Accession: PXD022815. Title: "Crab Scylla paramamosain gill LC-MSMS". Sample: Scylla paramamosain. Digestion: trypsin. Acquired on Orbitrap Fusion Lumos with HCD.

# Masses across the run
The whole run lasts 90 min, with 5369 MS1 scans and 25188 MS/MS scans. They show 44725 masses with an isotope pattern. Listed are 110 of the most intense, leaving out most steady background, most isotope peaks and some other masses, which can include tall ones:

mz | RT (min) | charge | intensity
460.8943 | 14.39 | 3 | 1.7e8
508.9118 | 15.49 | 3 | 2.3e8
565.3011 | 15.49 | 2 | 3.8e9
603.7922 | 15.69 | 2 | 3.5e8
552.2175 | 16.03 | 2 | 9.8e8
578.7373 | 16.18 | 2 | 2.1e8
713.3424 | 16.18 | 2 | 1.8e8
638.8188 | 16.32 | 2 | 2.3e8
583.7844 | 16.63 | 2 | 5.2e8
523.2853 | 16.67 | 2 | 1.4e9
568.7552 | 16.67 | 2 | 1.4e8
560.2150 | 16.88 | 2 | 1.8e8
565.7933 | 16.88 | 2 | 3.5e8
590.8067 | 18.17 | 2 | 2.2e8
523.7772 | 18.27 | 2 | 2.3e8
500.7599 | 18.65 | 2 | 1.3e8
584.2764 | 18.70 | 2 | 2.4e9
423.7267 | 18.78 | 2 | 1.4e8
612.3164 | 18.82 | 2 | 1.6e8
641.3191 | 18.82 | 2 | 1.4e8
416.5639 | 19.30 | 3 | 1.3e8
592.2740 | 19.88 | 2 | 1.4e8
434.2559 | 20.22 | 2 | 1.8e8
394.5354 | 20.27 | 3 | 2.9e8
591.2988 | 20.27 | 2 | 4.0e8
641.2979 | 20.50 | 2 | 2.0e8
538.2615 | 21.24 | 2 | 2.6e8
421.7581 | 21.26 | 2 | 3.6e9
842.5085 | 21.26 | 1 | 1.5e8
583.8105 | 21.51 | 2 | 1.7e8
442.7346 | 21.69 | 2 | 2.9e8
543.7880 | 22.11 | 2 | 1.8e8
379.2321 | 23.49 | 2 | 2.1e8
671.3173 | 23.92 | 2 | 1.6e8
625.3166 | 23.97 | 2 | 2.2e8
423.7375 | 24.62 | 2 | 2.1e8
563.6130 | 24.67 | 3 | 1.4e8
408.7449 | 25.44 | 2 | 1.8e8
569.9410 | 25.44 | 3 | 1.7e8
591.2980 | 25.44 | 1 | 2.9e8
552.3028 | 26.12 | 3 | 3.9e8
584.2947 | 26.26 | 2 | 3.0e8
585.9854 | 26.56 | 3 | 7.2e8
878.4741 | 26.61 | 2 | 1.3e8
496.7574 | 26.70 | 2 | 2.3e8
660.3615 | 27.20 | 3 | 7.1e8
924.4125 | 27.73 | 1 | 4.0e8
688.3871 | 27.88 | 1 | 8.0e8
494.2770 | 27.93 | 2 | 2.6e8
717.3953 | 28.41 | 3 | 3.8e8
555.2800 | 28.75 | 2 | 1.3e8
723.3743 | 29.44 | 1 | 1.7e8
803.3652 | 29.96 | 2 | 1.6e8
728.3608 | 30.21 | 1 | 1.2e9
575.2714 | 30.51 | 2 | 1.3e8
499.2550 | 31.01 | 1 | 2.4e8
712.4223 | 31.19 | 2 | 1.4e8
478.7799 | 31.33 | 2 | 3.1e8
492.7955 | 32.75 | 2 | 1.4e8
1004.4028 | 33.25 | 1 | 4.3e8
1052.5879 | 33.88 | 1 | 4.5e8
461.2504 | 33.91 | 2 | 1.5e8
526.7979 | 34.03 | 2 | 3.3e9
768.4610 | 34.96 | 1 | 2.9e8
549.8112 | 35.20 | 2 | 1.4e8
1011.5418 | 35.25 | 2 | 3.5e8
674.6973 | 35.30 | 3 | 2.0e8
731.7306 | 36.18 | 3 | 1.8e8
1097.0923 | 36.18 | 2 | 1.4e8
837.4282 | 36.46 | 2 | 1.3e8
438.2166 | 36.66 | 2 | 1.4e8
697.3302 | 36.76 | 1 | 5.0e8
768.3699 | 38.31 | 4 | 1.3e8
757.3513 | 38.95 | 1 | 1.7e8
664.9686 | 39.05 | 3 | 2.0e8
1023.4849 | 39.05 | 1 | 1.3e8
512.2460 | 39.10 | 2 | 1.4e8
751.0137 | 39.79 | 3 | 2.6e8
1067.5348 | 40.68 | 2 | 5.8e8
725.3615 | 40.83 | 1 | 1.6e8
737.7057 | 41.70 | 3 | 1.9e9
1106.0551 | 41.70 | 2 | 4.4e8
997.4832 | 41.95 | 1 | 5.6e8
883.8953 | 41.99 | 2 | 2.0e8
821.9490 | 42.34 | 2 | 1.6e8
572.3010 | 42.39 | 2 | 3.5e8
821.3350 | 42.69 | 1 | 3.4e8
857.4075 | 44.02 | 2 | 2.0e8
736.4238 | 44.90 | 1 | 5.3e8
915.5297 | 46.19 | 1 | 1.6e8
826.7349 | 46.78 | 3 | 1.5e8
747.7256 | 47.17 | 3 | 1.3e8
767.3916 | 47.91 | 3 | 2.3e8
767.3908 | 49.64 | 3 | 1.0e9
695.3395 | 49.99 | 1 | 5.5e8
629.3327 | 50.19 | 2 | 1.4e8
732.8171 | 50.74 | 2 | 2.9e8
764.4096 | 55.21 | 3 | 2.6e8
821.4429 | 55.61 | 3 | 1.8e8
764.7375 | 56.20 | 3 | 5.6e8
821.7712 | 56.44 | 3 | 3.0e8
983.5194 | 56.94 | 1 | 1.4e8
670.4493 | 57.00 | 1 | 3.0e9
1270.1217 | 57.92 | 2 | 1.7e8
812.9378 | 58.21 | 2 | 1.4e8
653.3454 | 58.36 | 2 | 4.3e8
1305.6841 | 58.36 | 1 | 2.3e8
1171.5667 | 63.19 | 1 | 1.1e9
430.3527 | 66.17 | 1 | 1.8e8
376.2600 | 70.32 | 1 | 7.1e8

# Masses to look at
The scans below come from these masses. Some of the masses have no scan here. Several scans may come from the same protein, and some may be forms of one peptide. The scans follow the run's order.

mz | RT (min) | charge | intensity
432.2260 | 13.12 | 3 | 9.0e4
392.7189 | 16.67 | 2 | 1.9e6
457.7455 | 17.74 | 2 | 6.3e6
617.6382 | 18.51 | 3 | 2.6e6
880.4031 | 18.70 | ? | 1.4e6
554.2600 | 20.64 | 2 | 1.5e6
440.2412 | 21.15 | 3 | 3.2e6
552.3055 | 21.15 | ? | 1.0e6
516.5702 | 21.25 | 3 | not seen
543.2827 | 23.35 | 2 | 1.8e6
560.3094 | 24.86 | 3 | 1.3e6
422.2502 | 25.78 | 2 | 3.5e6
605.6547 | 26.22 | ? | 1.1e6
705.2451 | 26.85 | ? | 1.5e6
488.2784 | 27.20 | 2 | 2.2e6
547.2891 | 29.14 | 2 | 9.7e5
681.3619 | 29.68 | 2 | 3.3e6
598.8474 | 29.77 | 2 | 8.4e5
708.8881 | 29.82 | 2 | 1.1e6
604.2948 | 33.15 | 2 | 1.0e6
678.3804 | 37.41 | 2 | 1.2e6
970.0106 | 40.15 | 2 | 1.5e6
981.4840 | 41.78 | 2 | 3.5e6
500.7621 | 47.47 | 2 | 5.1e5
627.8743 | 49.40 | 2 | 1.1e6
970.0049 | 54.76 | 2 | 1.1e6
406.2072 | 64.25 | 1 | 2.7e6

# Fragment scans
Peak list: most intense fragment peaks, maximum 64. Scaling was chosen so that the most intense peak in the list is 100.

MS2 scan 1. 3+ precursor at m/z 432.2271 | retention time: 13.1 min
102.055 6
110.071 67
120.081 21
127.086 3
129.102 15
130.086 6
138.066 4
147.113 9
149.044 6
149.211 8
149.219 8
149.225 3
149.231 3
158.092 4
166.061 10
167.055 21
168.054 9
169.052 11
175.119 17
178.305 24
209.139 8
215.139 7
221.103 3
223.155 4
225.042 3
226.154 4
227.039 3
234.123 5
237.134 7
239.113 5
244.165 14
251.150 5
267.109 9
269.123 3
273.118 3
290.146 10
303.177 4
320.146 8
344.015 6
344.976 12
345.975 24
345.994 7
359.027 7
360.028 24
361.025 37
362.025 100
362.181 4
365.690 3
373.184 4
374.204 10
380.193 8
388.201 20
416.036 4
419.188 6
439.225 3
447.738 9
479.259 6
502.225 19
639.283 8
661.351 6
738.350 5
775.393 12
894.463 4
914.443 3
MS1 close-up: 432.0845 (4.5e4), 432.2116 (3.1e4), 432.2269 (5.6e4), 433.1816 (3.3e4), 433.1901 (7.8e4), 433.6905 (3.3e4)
Match: HVRPGNNFEPK
Confidence: 99%
Also possible: none in contention
Fragment annotation: 102.055 (imm(E)), 110.071 (imm(H)), 120.081 (imm(F)), 129.102 (y1-H2O), 130.086 (y1-NH3), 147.113 (y1), 209.139 (a2), 226.154 (y2-H2O), 237.134 (b2), 244.165 (y2), 269.123 (PGN internal), 388.201 (b7^2), 661.351 (b6), 775.393 (b7)

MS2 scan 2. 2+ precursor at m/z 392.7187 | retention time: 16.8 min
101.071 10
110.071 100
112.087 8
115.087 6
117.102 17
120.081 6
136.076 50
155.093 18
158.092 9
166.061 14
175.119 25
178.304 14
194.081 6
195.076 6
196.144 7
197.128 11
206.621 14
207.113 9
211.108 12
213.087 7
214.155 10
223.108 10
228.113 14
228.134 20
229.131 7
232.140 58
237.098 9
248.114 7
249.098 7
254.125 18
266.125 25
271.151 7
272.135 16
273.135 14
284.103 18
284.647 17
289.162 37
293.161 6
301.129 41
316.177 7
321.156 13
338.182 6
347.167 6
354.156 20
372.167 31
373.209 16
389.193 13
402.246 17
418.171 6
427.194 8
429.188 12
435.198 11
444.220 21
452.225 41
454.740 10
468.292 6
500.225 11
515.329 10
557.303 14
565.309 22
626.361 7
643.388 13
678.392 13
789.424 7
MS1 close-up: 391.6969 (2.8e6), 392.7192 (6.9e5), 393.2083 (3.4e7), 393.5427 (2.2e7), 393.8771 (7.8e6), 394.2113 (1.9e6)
Match: VQLPDGR
Confidence: 99%
Also possible: none in contention
Fragment annotation: 101.071 (imm(Q)), 112.087 (imm(R-NH3)), 158.092 (y1-NH3), 175.119 (y1), 211.108 (b2-NH3), 228.134 (b2), 232.140 (y2), 347.167 (y3), 427.194 (y4-NH3), 444.220 (y4), 557.303 (y5)

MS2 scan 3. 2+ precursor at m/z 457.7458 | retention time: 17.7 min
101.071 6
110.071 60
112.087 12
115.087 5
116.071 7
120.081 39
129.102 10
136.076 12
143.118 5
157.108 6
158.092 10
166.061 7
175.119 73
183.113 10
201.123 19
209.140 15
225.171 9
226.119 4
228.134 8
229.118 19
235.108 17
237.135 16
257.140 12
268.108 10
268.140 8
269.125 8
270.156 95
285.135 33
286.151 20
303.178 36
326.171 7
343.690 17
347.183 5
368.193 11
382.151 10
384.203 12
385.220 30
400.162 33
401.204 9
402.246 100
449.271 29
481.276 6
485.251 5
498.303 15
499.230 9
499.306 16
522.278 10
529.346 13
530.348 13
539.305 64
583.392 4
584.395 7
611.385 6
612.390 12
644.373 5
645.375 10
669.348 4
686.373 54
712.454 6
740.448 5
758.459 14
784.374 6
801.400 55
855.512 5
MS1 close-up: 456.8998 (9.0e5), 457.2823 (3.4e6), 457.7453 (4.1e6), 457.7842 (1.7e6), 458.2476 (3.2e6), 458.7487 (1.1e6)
Match: IDFHVQR
Confidence: 99%
Also possible: none in contention
Fragment annotation: 101.071 (imm(Q)), 110.071 (imm(H)), 112.087 (imm(R-NH3)), 120.081 (imm(F)), 157.108 (y1-H2O), 158.092 (y1-NH3), 175.119 (y1), 201.123 (a2), 209.140 (HV-CO internal), 228.134 (VQ internal), 229.118 (b2), 237.135 (HV internal), 257.140 (FH-CO internal), 270.156 (y4^2), 285.135 (FH internal), 286.151 (y2-NH3), 303.178 (y2), 343.690 (y5^2), 384.203 (FHV internal), 385.220 (y3-NH3), 400.162 (DFH internal), 401.204 (y6^2), 402.246 (y3), 499.230 (DFHV internal), 522.278 (y4-NH3), 539.305 (y4), 669.348 (y5-NH3), 686.373 (y5), 784.374 (y6-NH3), 801.400 (y6)

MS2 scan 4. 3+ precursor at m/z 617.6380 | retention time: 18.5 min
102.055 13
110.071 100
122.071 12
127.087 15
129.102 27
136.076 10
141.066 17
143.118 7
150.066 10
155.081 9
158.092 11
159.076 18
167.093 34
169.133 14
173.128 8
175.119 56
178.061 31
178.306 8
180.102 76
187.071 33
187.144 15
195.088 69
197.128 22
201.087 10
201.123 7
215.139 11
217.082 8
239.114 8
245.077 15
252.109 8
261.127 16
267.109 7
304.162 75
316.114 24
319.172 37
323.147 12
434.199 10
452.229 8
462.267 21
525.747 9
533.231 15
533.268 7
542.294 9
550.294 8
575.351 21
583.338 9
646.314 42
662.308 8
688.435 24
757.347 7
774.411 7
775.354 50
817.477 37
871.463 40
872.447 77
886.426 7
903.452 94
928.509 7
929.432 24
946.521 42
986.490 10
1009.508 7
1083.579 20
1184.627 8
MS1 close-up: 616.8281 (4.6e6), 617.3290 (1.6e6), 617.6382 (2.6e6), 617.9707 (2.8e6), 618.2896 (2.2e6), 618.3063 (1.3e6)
Match: GHQENTTHEELLSSLR
Confidence: 99%
Also possible: none in contention
Fragment annotation: 102.055 (imm(E)), 110.071 (imm(H)), 158.092 (y1-NH3), 167.093 (a2), 175.119 (y1), 195.088 (b2), 323.147 (b3), 462.267 (y4), 542.294 (y9^2), 575.351 (y5), 688.435 (y6), 817.477 (y7), 928.509 (y8-H2O), 946.521 (y8), 1083.579 (y9), 1184.627 (y10)

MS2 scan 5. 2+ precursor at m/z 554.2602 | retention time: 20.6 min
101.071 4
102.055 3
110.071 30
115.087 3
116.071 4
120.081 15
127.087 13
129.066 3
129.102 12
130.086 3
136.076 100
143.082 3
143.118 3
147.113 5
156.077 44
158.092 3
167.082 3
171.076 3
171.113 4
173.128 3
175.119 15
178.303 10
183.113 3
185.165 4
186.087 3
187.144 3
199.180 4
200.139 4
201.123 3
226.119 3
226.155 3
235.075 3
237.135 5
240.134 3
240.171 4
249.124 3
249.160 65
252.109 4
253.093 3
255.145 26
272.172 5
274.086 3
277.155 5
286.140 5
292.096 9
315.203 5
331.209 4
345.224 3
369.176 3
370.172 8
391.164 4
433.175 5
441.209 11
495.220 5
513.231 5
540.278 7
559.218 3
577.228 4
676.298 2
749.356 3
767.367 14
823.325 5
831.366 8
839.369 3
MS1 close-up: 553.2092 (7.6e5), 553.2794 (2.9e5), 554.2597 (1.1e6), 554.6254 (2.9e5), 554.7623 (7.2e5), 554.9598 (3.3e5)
Match: YIGSM[Oxidation]VADVH
Confidence: 99%
Also possible: none in contention
Fragment annotation: 110.071 (imm(H)), 136.076 (imm(Y)), 143.118 (IG-CO internal), 156.077 (y1), 171.113 (IG internal), 235.075 (SM[Oxidation] internal), 237.135 (y2-H2O), 249.160 (a2), 255.145 (y2), 274.086 (GSM[Oxidation]-H2O internal), 277.155 (b2), 286.140 (VAD internal), 292.096 (GSM[Oxidation] internal), 370.172 (y3), 391.164 (GSM[Oxidation]V internal), 433.175 (M[Oxidation]VAD internal), 441.209 (y4), 540.278 (y5), 767.367 (y8-CH4SO), 831.366 (y8)

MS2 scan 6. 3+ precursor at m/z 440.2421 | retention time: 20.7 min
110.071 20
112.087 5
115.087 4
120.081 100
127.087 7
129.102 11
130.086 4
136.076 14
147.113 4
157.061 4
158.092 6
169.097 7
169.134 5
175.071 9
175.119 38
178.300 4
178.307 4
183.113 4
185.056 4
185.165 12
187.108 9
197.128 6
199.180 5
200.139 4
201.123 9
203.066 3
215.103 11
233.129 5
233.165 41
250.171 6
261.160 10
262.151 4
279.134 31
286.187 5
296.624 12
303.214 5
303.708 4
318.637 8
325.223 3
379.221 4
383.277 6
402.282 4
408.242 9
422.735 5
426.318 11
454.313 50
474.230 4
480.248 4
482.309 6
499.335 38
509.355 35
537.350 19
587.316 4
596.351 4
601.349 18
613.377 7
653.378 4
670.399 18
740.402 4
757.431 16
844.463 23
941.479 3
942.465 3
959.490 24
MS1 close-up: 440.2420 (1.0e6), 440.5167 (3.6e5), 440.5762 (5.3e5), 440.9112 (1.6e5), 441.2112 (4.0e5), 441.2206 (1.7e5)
Match: FLVDSSGNPVKR
Confidence: 99%
Also possible: none in contention
Fragment annotation: 112.087 (imm(R-NH3)), 120.081 (imm(F)), 157.061 (SS-H2O internal), 158.092 (y1-NH3), 169.134 (PV-CO internal), 175.071 (SS internal), 175.119 (y1), 185.056 (DS-H2O internal), 187.108 (VD-CO internal), 197.128 (PV internal), 203.066 (DS internal), 215.103 (VD internal), 233.165 (a2), 250.171 (y4^2), 261.160 (b2), 286.187 (y2-NH3), 303.214 (y2), 325.223 (PVK internal), 379.221 (y7^2), 402.282 (y3), 422.735 (y8^2), 480.248 (y9^2), 482.309 (y4-NH3), 499.335 (y4), 596.351 (y5-NH3), 613.377 (y5), 653.378 (y6-NH3), 670.399 (y6), 740.402 (y7-NH3), 757.431 (y7), 844.463 (y8), 941.479 (y9-H2O), 942.465 (y9-NH3), 959.490 (y9)

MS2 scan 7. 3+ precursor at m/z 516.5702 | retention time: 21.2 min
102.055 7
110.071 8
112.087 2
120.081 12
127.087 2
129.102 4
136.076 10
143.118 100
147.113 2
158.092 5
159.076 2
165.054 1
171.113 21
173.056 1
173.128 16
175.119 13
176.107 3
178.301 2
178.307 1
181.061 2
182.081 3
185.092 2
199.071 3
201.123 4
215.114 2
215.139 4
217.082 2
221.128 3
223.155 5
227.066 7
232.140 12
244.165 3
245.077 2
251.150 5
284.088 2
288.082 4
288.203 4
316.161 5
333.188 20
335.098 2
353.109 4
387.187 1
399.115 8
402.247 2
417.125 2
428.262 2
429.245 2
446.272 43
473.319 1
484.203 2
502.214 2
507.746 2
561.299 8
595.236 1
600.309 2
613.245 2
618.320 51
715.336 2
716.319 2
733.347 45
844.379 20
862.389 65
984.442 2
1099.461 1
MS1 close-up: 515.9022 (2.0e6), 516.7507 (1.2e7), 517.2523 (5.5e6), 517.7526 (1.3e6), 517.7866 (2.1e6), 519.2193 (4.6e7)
Match: SLFTDDDNNEHLK
Confidence: 90%
Also possible: none in contention
Fragment annotation: 102.055 (imm(E)), 110.071 (imm(H)), 120.081 (imm(F)), 129.102 (y1-H2O), 147.113 (y1), 173.128 (a2), 201.123 (b2), 484.203 (y8-NH3^2), 984.442 (y8), 1099.461 (y9)

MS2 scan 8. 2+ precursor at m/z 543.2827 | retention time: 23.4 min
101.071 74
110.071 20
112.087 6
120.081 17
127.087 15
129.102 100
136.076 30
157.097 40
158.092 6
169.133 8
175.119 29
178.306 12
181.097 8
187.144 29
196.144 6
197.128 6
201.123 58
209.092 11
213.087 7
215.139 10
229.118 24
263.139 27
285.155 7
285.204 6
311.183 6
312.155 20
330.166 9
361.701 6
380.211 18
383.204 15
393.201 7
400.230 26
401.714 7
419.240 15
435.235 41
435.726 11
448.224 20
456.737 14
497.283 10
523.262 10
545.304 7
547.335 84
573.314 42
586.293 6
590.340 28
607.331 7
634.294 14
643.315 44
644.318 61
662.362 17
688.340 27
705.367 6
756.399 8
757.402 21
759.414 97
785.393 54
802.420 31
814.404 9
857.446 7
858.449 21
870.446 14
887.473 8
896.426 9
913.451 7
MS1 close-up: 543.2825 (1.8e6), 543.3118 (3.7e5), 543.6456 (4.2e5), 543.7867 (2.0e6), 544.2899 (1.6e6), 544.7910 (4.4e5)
Match: DITIGGEPAGR
Confidence: 99%
Also possible: none in contention
Fragment annotation: 112.087 (imm(R-NH3)), 158.092 (y1-NH3), 175.119 (y1), 201.123 (a2), 229.118 (b2), 312.155 (b3-H2O), 330.166 (b3), 383.204 (y4-NH3), 400.230 (y4), 586.293 (y6), 643.315 (y7), 756.399 (y8), 857.446 (y9)

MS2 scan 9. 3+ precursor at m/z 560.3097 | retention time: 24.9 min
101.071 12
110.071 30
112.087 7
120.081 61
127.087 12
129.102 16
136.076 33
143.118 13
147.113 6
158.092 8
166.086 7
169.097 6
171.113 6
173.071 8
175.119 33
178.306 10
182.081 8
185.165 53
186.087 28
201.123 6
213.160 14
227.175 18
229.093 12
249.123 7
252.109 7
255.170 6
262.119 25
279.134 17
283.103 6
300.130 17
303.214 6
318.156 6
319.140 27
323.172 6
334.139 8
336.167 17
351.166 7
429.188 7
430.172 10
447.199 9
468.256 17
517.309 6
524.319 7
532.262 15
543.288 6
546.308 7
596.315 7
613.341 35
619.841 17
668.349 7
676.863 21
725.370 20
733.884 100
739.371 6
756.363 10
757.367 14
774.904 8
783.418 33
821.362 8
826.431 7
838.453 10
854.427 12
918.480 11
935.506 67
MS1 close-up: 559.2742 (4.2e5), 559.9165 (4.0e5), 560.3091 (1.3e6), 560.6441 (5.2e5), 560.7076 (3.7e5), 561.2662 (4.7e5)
Match: IVNNFRPPQPLNNR
Confidence: 99%
Also possible: none in contention
Fragment annotation: 101.071 (imm(Q)), 112.087 (imm(R-NH3)), 120.081 (imm(F)), 158.092 (y1-NH3), 175.119 (y1), 185.165 (a2), 213.160 (b2), 229.093 (NN internal), 262.119 (NF internal), 323.172 (PPQ internal), 468.256 (y8^2), 532.262 (NNFR internal), 546.308 (y9^2), 596.315 (y5-NH3), 613.341 (y5), 619.841 (y10^2), 668.349 (y11-NH3^2), 676.863 (y11^2), 725.370 (y12-NH3^2), 733.884 (y12^2), 774.904 (y13-NH3^2), 783.418 (y13^2), 838.453 (y7), 918.480 (y8-NH3), 935.506 (y8)

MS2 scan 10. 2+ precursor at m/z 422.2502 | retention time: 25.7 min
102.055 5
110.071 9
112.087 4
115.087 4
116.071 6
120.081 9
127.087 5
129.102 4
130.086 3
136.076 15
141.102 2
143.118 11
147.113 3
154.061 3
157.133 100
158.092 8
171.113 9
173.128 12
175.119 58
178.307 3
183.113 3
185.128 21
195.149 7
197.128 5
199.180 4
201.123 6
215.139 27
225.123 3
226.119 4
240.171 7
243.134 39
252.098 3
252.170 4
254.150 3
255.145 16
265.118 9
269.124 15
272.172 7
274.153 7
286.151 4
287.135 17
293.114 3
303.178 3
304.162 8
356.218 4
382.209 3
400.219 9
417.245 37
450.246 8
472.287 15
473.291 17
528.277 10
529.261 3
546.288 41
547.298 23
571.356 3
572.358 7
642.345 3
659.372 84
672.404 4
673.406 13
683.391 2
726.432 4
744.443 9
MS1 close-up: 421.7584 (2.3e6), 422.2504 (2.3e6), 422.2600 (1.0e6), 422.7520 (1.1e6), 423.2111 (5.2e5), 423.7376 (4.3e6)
Match: AILEIER
Confidence: 99%
Also possible: none in contention
Fragment annotation: 102.055 (imm(E)), 112.087 (imm(R-NH3)), 157.133 (a2), 158.092 (y1-NH3), 175.119 (y1), 185.128 (b2), 215.139 (LE-CO internal), 225.123 (LE-H2O internal), 243.134 (LE internal), 286.151 (y2-H2O), 287.135 (y2-NH3), 304.162 (y2), 356.218 (ILE internal), 400.219 (y3-NH3), 417.245 (y3), 528.277 (y4-H2O), 529.261 (y4-NH3), 546.288 (y4), 642.345 (y5-NH3), 659.372 (y5)

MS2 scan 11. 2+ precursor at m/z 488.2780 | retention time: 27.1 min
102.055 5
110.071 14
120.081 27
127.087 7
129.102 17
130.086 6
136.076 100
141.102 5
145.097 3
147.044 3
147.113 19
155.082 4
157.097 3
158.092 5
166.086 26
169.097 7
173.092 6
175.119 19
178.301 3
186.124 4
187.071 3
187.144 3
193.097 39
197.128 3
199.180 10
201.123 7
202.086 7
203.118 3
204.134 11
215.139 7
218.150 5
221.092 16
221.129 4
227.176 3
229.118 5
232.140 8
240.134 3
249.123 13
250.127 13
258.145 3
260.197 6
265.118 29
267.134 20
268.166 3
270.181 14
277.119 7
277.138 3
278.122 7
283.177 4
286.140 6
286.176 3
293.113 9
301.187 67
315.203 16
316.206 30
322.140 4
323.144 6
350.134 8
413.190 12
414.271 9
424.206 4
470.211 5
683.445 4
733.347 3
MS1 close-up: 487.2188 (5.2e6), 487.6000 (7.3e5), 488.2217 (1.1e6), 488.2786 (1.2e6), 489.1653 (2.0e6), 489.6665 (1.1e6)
Match: YEGVILPGK
Confidence: 99%
Also possible: none in contention
Fragment annotation: 102.055 (imm(E)), 129.102 (y1-H2O), 130.086 (y1-NH3), 136.076 (imm(Y)), 147.113 (y1), 186.124 (y2-H2O), 204.134 (y2), 265.118 (a2), 268.166 (LPG internal), 270.181 (GVI internal), 283.177 (y3-H2O), 286.140 (EGV internal), 293.113 (b2), 301.187 (y3), 322.140 (a3), 350.134 (b3), 414.271 (y4), 683.445 (y7)

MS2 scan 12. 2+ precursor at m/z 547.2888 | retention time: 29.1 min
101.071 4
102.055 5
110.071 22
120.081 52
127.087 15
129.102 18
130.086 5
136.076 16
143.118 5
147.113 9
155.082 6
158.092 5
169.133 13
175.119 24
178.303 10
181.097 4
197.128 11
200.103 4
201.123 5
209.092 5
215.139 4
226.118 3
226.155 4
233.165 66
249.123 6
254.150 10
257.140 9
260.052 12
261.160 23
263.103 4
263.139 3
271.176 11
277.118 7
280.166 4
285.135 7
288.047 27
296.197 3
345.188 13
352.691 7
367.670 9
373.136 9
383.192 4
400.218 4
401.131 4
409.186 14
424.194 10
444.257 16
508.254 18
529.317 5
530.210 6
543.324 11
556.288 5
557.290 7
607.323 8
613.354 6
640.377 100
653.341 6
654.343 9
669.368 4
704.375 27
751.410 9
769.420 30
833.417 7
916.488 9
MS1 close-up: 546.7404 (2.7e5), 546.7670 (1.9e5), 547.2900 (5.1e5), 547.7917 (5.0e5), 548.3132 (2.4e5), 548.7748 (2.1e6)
Match: LFEPVVSM[Oxidation]R
Confidence: 99%
Also possible: none in contention
Fragment annotation: 102.055 (imm(E)), 120.081 (imm(F)), 158.092 (y1-NH3), 175.119 (y1), 233.165 (a2), 261.160 (b2), 296.197 (PVV internal), 345.188 (y3-CH4SO), 352.691 (y6^2), 409.186 (y3), 444.257 (y4-CH4SO), 508.254 (y4), 543.324 (y5-CH4SO), 607.323 (y5), 640.377 (y6-CH4SO), 704.375 (y6), 769.420 (y7-CH4SO), 833.417 (y7), 916.488 (y8-CH4SO)

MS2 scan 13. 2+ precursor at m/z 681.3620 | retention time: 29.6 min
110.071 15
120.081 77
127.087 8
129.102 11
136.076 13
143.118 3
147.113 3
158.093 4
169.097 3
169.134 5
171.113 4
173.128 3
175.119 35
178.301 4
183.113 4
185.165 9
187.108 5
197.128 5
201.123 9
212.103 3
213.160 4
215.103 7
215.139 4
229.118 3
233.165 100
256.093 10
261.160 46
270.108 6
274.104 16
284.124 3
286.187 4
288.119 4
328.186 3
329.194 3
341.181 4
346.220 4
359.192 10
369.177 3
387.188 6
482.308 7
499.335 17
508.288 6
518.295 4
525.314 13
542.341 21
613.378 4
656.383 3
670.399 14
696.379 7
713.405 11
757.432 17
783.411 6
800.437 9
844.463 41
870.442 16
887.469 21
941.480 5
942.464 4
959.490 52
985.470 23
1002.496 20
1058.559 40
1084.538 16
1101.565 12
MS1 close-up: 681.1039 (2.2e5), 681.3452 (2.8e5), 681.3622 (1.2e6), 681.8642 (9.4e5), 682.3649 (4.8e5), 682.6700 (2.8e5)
Compared with scan 6, this peptide measures about 43.00 Da heavier. The peaks in common include that scan's b2 and y1. Moved by the same mass: that scan's y2 to 346.220, y4 to 542.341, y5 to 656.383, y6 to 713.405, y7 to 800.437.
Match: FLVDSSGNPVK[Carbamyl]R
Confidence: 85%
Also possible: another sequence or form [15%]
Fragment annotation: 120.081 (imm(F)), 158.093 (y1-NH3), 169.134 (PV-CO internal), 175.119 (y1), 185.165 (LV-CO internal), 187.108 (VD-CO internal), 197.128 (PV internal), 212.103 (NP internal), 213.160 (LV internal), 215.103 (VD internal), 233.165 (a2), 261.160 (b2), 328.186 (LVD internal), 329.194 (y2-NH3), 346.220 (y2), 525.314 (y4-NH3), 542.341 (y4), 656.383 (y5), 696.379 (y6-NH3), 713.405 (y6), 783.411 (y7-NH3), 800.437 (y7), 870.442 (y8-NH3), 887.469 (y8), 985.470 (y9-NH3), 1002.496 (y9), 1084.538 (y10-NH3), 1101.565 (y10)

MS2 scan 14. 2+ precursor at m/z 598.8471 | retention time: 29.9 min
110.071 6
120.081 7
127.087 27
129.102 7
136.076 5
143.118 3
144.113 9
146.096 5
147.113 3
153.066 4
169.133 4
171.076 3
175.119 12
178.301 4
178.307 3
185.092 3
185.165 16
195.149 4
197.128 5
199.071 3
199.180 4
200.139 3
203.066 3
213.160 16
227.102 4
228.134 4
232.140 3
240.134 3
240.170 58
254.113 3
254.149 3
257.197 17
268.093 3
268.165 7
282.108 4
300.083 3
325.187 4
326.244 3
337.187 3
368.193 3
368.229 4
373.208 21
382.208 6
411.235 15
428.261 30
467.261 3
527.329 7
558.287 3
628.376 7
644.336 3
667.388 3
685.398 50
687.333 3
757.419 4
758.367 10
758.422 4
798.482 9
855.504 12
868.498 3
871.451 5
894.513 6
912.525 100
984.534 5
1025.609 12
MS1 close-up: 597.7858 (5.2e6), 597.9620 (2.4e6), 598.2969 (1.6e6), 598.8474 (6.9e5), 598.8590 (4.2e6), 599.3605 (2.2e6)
Match: LVLLAEGQPEK
Confidence: 90%
Also possible: none in contention
Fragment annotation: 129.102 (y1-H2O), 147.113 (y1), 185.165 (a2), 195.149 (b2-H2O), 213.160 (b2), 326.244 (b3), 373.208 (y3), 558.287 (y5), 687.333 (y6), 758.367 (y7), 871.451 (y8), 984.534 (y9)

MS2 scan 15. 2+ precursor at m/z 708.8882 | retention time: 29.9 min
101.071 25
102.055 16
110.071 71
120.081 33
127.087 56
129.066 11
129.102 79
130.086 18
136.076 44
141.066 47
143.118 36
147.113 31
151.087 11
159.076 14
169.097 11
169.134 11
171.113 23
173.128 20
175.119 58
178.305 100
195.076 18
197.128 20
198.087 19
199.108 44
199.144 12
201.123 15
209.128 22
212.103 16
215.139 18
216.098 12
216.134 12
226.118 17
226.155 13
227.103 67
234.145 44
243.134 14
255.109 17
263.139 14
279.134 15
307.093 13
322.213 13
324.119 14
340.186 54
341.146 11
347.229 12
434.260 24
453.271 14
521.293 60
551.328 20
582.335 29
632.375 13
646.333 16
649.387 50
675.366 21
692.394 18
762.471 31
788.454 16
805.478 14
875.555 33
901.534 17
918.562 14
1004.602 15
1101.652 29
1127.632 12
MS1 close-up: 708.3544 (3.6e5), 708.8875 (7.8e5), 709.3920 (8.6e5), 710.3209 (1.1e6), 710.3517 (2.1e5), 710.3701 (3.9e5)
Match: no peptide assigned

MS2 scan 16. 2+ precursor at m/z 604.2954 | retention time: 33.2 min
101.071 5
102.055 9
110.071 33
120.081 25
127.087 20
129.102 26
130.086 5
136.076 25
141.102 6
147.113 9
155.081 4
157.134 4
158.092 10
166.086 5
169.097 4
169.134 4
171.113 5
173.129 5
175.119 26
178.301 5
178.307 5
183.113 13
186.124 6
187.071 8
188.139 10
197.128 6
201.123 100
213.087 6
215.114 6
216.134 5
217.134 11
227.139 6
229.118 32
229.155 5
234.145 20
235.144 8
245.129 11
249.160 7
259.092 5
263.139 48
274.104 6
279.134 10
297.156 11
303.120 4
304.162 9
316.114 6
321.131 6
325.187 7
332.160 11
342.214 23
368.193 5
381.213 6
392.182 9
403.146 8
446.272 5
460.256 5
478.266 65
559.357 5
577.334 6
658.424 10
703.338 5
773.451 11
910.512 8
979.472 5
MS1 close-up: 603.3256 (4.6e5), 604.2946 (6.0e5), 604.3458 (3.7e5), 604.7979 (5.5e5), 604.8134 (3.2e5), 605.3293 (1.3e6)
Match: DLSGEEVPFSK
Confidence: 99%
Also possible: none in contention
Fragment annotation: 102.055 (imm(E)), 120.081 (imm(F)), 129.102 (y1-H2O), 130.086 (y1-NH3), 147.113 (y1), 201.123 (a2), 216.134 (y2-H2O), 229.118 (b2), 234.145 (y2), 274.104 (SGE internal), 316.114 (GEE internal), 332.160 (PFS internal), 381.213 (y3), 403.146 (SGEE internal), 460.256 (y4-H2O), 478.266 (y4), 577.334 (y5), 979.472 (y9)

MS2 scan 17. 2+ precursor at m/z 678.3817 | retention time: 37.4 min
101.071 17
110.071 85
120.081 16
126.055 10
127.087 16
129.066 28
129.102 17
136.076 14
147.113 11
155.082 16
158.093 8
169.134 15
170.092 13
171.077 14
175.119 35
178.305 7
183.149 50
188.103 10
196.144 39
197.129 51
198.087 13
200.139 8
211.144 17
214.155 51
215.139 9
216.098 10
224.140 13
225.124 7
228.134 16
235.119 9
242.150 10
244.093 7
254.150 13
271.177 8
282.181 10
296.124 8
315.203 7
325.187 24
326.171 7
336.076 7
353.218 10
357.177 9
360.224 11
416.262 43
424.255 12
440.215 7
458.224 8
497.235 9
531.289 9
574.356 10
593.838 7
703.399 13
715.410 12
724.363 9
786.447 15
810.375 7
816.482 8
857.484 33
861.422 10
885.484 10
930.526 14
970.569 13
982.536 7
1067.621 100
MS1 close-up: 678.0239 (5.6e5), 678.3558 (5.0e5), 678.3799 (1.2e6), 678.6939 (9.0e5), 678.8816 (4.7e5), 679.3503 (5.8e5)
Match: QSPINIETLNVK
Confidence: 90%
Also possible: none in contention
Fragment annotation: 101.071 (a1), 129.102 (y1-H2O), 147.113 (y1), 188.103 (a2), 198.087 (b2-H2O), 216.098 (b2), 296.124 (b3-NH3), 360.224 (y3), 574.356 (y5), 703.399 (y6), 816.482 (y7), 930.526 (y8)

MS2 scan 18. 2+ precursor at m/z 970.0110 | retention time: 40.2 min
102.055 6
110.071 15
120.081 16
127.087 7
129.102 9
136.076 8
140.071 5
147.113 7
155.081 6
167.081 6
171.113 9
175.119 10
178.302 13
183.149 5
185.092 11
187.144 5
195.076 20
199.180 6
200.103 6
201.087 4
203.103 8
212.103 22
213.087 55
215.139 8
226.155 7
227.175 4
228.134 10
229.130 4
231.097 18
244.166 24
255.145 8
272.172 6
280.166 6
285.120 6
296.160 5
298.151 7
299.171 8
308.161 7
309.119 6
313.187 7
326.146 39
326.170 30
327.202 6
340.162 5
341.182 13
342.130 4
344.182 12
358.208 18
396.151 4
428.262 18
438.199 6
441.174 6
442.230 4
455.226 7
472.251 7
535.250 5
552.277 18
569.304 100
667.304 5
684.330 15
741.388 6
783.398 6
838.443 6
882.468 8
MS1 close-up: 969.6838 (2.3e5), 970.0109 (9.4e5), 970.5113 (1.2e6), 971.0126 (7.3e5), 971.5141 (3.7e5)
Match: ETLLGSSAAGAVVVDPNNPK
Confidence: 99%
Also possible: none in contention
Fragment annotation: 102.055 (a1), 129.102 (y1-H2O), 147.113 (y1), 171.113 (LG internal), 187.144 (TL-CO internal), 199.180 (LL-CO internal), 200.103 (AAG internal), 203.103 (a2), 212.103 (PN internal), 213.087 (b2-H2O), 215.139 (TL internal), 226.155 (y2-H2O), 227.175 (LL internal), 228.134 (GAV internal), 231.097 (b2), 244.166 (y2), 299.171 (AGAV internal), 326.146 (PNN internal), 326.170 (b3-H2O), 327.202 (GAVV internal), 341.182 (y3-NH3), 344.182 (b3), 358.208 (y3), 441.174 (DPNN internal), 455.226 (y4-NH3), 472.251 (y4), 552.277 (y5-NH3), 569.304 (y5), 667.304 (y6-NH3), 684.330 (y6), 783.398 (y7), 882.468 (y8)

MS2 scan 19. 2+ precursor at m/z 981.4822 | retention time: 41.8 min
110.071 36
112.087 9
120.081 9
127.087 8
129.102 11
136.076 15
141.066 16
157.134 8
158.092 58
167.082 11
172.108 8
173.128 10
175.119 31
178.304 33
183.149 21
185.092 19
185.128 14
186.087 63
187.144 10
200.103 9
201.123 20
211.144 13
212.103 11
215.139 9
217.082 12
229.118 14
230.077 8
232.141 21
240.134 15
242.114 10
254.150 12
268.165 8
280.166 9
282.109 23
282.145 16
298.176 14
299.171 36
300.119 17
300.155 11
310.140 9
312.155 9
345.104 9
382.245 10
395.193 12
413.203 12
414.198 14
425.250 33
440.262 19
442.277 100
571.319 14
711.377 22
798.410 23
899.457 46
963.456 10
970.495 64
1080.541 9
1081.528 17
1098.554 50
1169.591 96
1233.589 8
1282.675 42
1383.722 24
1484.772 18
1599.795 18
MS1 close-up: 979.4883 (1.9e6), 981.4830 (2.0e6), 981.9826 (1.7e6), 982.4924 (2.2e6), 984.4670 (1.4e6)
Match: NALDTTLAQATSGM[Oxidation]EPIGR
Confidence: 99%
Also possible: none in contention
Fragment annotation: 112.087 (imm(R-NH3)), 158.092 (a2), 175.119 (y1), 186.087 (b2), 232.141 (y2), 268.165 (PIG internal), 282.145 (b3-NH3), 299.171 (b3), 300.155 (ALD internal), 414.198 (b4), 425.250 (y4-NH3), 442.277 (y4), 571.319 (y5), 711.377 (y7-CH4SO), 798.410 (y8-CH4SO), 899.457 (y9-CH4SO), 963.456 (y9), 970.495 (y10-CH4SO), 1098.554 (y11-CH4SO), 1169.591 (y12-CH4SO), 1233.589 (y12), 1282.675 (y13-CH4SO), 1383.722 (y14-CH4SO), 1484.772 (y15-CH4SO), 1599.795 (y16-CH4SO)

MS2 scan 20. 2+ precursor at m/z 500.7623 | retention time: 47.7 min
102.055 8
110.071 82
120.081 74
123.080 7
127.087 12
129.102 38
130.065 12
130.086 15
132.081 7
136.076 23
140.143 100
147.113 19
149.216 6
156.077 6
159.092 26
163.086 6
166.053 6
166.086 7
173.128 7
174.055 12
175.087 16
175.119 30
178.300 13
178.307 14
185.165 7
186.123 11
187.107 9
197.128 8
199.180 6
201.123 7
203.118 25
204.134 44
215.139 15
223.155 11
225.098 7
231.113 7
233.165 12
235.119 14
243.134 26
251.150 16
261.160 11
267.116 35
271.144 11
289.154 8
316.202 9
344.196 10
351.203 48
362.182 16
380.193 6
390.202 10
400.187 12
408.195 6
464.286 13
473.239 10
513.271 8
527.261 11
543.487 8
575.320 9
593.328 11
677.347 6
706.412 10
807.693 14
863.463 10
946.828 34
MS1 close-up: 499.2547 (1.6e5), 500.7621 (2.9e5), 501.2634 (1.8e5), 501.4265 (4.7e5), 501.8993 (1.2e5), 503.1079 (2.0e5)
Match: M[Oxidation]FLEIFGK
Confidence: 99%
Also possible: none in contention
Fragment annotation: 102.055 (imm(E)), 120.081 (imm(F)), 129.102 (y1-H2O), 130.086 (y1-NH3), 147.113 (y1), 186.123 (y2-H2O), 187.107 (y2-NH3), 204.134 (y2), 231.113 (b2-CH4SO), 267.116 (a2), 344.196 (b3-CH4SO), 351.203 (y3), 390.202 (FLE internal), 408.195 (b3), 464.286 (y4), 473.239 (b4-CH4SO), 575.320 (y5-H2O), 593.328 (y5), 706.412 (y6)

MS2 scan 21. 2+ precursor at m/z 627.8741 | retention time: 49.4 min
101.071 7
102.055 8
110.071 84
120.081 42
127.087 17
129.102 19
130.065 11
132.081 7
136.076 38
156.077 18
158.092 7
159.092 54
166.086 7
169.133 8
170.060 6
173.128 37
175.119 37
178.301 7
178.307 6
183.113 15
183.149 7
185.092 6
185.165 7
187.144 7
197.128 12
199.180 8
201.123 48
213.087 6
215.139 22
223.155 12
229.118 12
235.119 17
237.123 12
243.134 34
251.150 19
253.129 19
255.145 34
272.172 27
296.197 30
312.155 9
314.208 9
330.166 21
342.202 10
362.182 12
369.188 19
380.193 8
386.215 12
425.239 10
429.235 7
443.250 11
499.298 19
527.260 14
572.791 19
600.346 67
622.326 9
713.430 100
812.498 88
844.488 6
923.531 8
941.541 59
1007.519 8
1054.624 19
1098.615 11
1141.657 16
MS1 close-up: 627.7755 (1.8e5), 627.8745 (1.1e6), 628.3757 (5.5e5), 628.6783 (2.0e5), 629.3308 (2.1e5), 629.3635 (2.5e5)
Match: LSLEVITLNPR
Confidence: 99%
Also possible: none in contention
Fragment annotation: 102.055 (imm(E)), 158.092 (y1-NH3), 173.128 (a2), 175.119 (y1), 183.113 (b2-H2O), 187.144 (IT-CO internal), 197.128 (IT-H2O internal), 201.123 (b2), 215.139 (IT internal), 229.118 (EV internal), 243.134 (LE internal), 255.145 (y2-NH3), 272.172 (y2), 296.197 (b3-H2O), 312.155 (SLE-H2O internal), 314.208 (b3), 330.166 (SLE internal), 342.202 (LEV internal), 369.188 (y3-NH3), 386.215 (y3), 425.239 (b4-H2O), 429.235 (SLEV internal), 443.250 (b4), 499.298 (y4), 600.346 (y5), 713.430 (y6), 812.498 (y7), 923.531 (y8-H2O), 941.541 (y8), 1054.624 (y9), 1141.657 (y10)

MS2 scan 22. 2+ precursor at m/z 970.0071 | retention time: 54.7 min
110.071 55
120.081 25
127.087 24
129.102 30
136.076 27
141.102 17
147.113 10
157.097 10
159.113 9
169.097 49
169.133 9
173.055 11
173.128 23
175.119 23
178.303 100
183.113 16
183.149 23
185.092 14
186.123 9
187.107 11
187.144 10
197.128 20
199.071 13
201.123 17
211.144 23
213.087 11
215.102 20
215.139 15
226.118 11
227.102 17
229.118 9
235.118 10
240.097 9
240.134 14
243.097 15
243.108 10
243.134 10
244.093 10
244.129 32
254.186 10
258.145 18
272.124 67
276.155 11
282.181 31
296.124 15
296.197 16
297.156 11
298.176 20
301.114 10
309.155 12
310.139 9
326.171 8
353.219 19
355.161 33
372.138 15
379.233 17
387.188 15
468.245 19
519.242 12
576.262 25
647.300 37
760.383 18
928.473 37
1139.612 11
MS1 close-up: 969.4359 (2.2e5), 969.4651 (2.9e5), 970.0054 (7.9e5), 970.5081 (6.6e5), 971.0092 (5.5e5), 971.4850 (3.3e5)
Match: DGVLTVESPLPAIAGNEEK
Confidence: 99%
Also possible: none in contention
Fragment annotation: 129.102 (y1-H2O), 147.113 (y1), 173.055 (b2), 243.108 (AGN internal), 244.129 (a3), 258.145 (y2-H2O), 272.124 (b3), 276.155 (y2), 282.181 (LPA internal), 298.176 (SPL internal), 301.114 (GNE internal), 353.219 (PAIA internal), 379.233 (PLPA internal), 387.188 (y3-H2O), 468.245 (b5-H2O), 519.242 (y4), 576.262 (y5), 647.300 (y6), 760.383 (y7), 928.473 (y9)

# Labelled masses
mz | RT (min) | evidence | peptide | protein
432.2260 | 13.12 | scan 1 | HVRPGNNFEPK | Glutathione peroxidase (G3LVK2)
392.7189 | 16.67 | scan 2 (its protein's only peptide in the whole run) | VQLPDGR | Pro-resilin (A0AAW0TYE1) (rests on one peptide)
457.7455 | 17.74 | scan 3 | IDFHVQR | Rho GDP-dissociation inhibitor 3 (A0AAW0V6U8)
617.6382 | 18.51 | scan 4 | GHQENTTHEELLSSLR | Glutathione peroxidase (G3LVK2)
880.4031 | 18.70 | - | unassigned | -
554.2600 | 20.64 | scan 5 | YIGSM[Oxidation]VADVH | FBP
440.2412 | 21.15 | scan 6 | FLVDSSGNPVKR | Glutathione peroxidase (G3LVK2)
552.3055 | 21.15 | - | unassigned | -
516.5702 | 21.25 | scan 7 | SLFTDDDNNEHLK | Rho GDP-dissociation inhibitor 3 (A0AAW0V6U8)
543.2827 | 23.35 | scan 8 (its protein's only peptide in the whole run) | DITIGGEPAGR | Peptidyl-prolyl cis-trans isomerase (A0AAW0SYE8) (rests on one peptide)
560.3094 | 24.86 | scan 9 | IVNNFRPPQPLNNR | Carbonic anhydrase (A0AAW0TB33)
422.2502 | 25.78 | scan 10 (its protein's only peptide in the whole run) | AILEIER | Rheb (A0A218N894) (rests on one peptide)
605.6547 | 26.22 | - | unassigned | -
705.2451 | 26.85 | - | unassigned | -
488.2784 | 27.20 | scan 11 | YEGVILPGK | Large ribosomal subunit protein uL5 (A0AAW0TYL4)
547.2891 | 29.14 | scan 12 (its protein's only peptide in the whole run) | LFEPVVSM[Oxidation]R | vesicle-fusing ATPase (A0AAW0STN2) (rests on one peptide)
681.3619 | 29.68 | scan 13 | FLVDSSGNPVK[Carbamyl]R | Glutathione peroxidase (G3LVK2)
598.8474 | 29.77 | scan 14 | LVLLAEGQPEK | Rho GDP-dissociation inhibitor 3 (A0AAW0V6U8)
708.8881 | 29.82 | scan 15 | unassigned | -
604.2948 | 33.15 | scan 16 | DLSGEEVPFSK | Glutathione peroxidase (G3LVK2)
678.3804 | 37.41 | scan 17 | QSPINIETLNVK | Carbonic anhydrase (A0AAW0TB33)
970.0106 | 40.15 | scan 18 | ETLLGSSAAGAVVVDPNNPK | Rho GDP-dissociation inhibitor 3 (A0AAW0V6U8)
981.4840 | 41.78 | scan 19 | NALDTTLAQATSGM[Oxidation]EPIGR | G protein beta 1 (H9C3G7)
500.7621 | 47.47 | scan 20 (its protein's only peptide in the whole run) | M[Oxidation]FLEIFGK | Uncharacterized protein (A0AAW0UHT6) (rests on one peptide)
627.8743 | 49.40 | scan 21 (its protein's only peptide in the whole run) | LSLEVITLNPR | Band 7 domain-containing protein (A0AAW0T799) (rests on one peptide)
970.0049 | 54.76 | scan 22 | DGVLTVESPLPAIAGNEEK | SHSP domain-containing protein (A0AAW0V4Z8)
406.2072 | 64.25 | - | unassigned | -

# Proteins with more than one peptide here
- Scans 1, 4, 6, 13 and 16: 4 peptides of Glutathione peroxidase (G3LVK2). These scans cover residues 15-25, 72-98 and 157-168 of its 187 residues.
- Scans 3, 7, 14 and 18: 4 peptides of Rho GDP-dissociation inhibitor 3 (O3P69_002348, A0AAW0V6U8). These scans cover residues 71-90, 97-107, 135-141 and 200-212 of its 224 residues.
- Scans 9 and 17: 2 peptides of Carbonic anhydrase (O3P69_014274, A0AAW0TB33). These scans cover residues 49-60 and 260-273 of its 308 residues.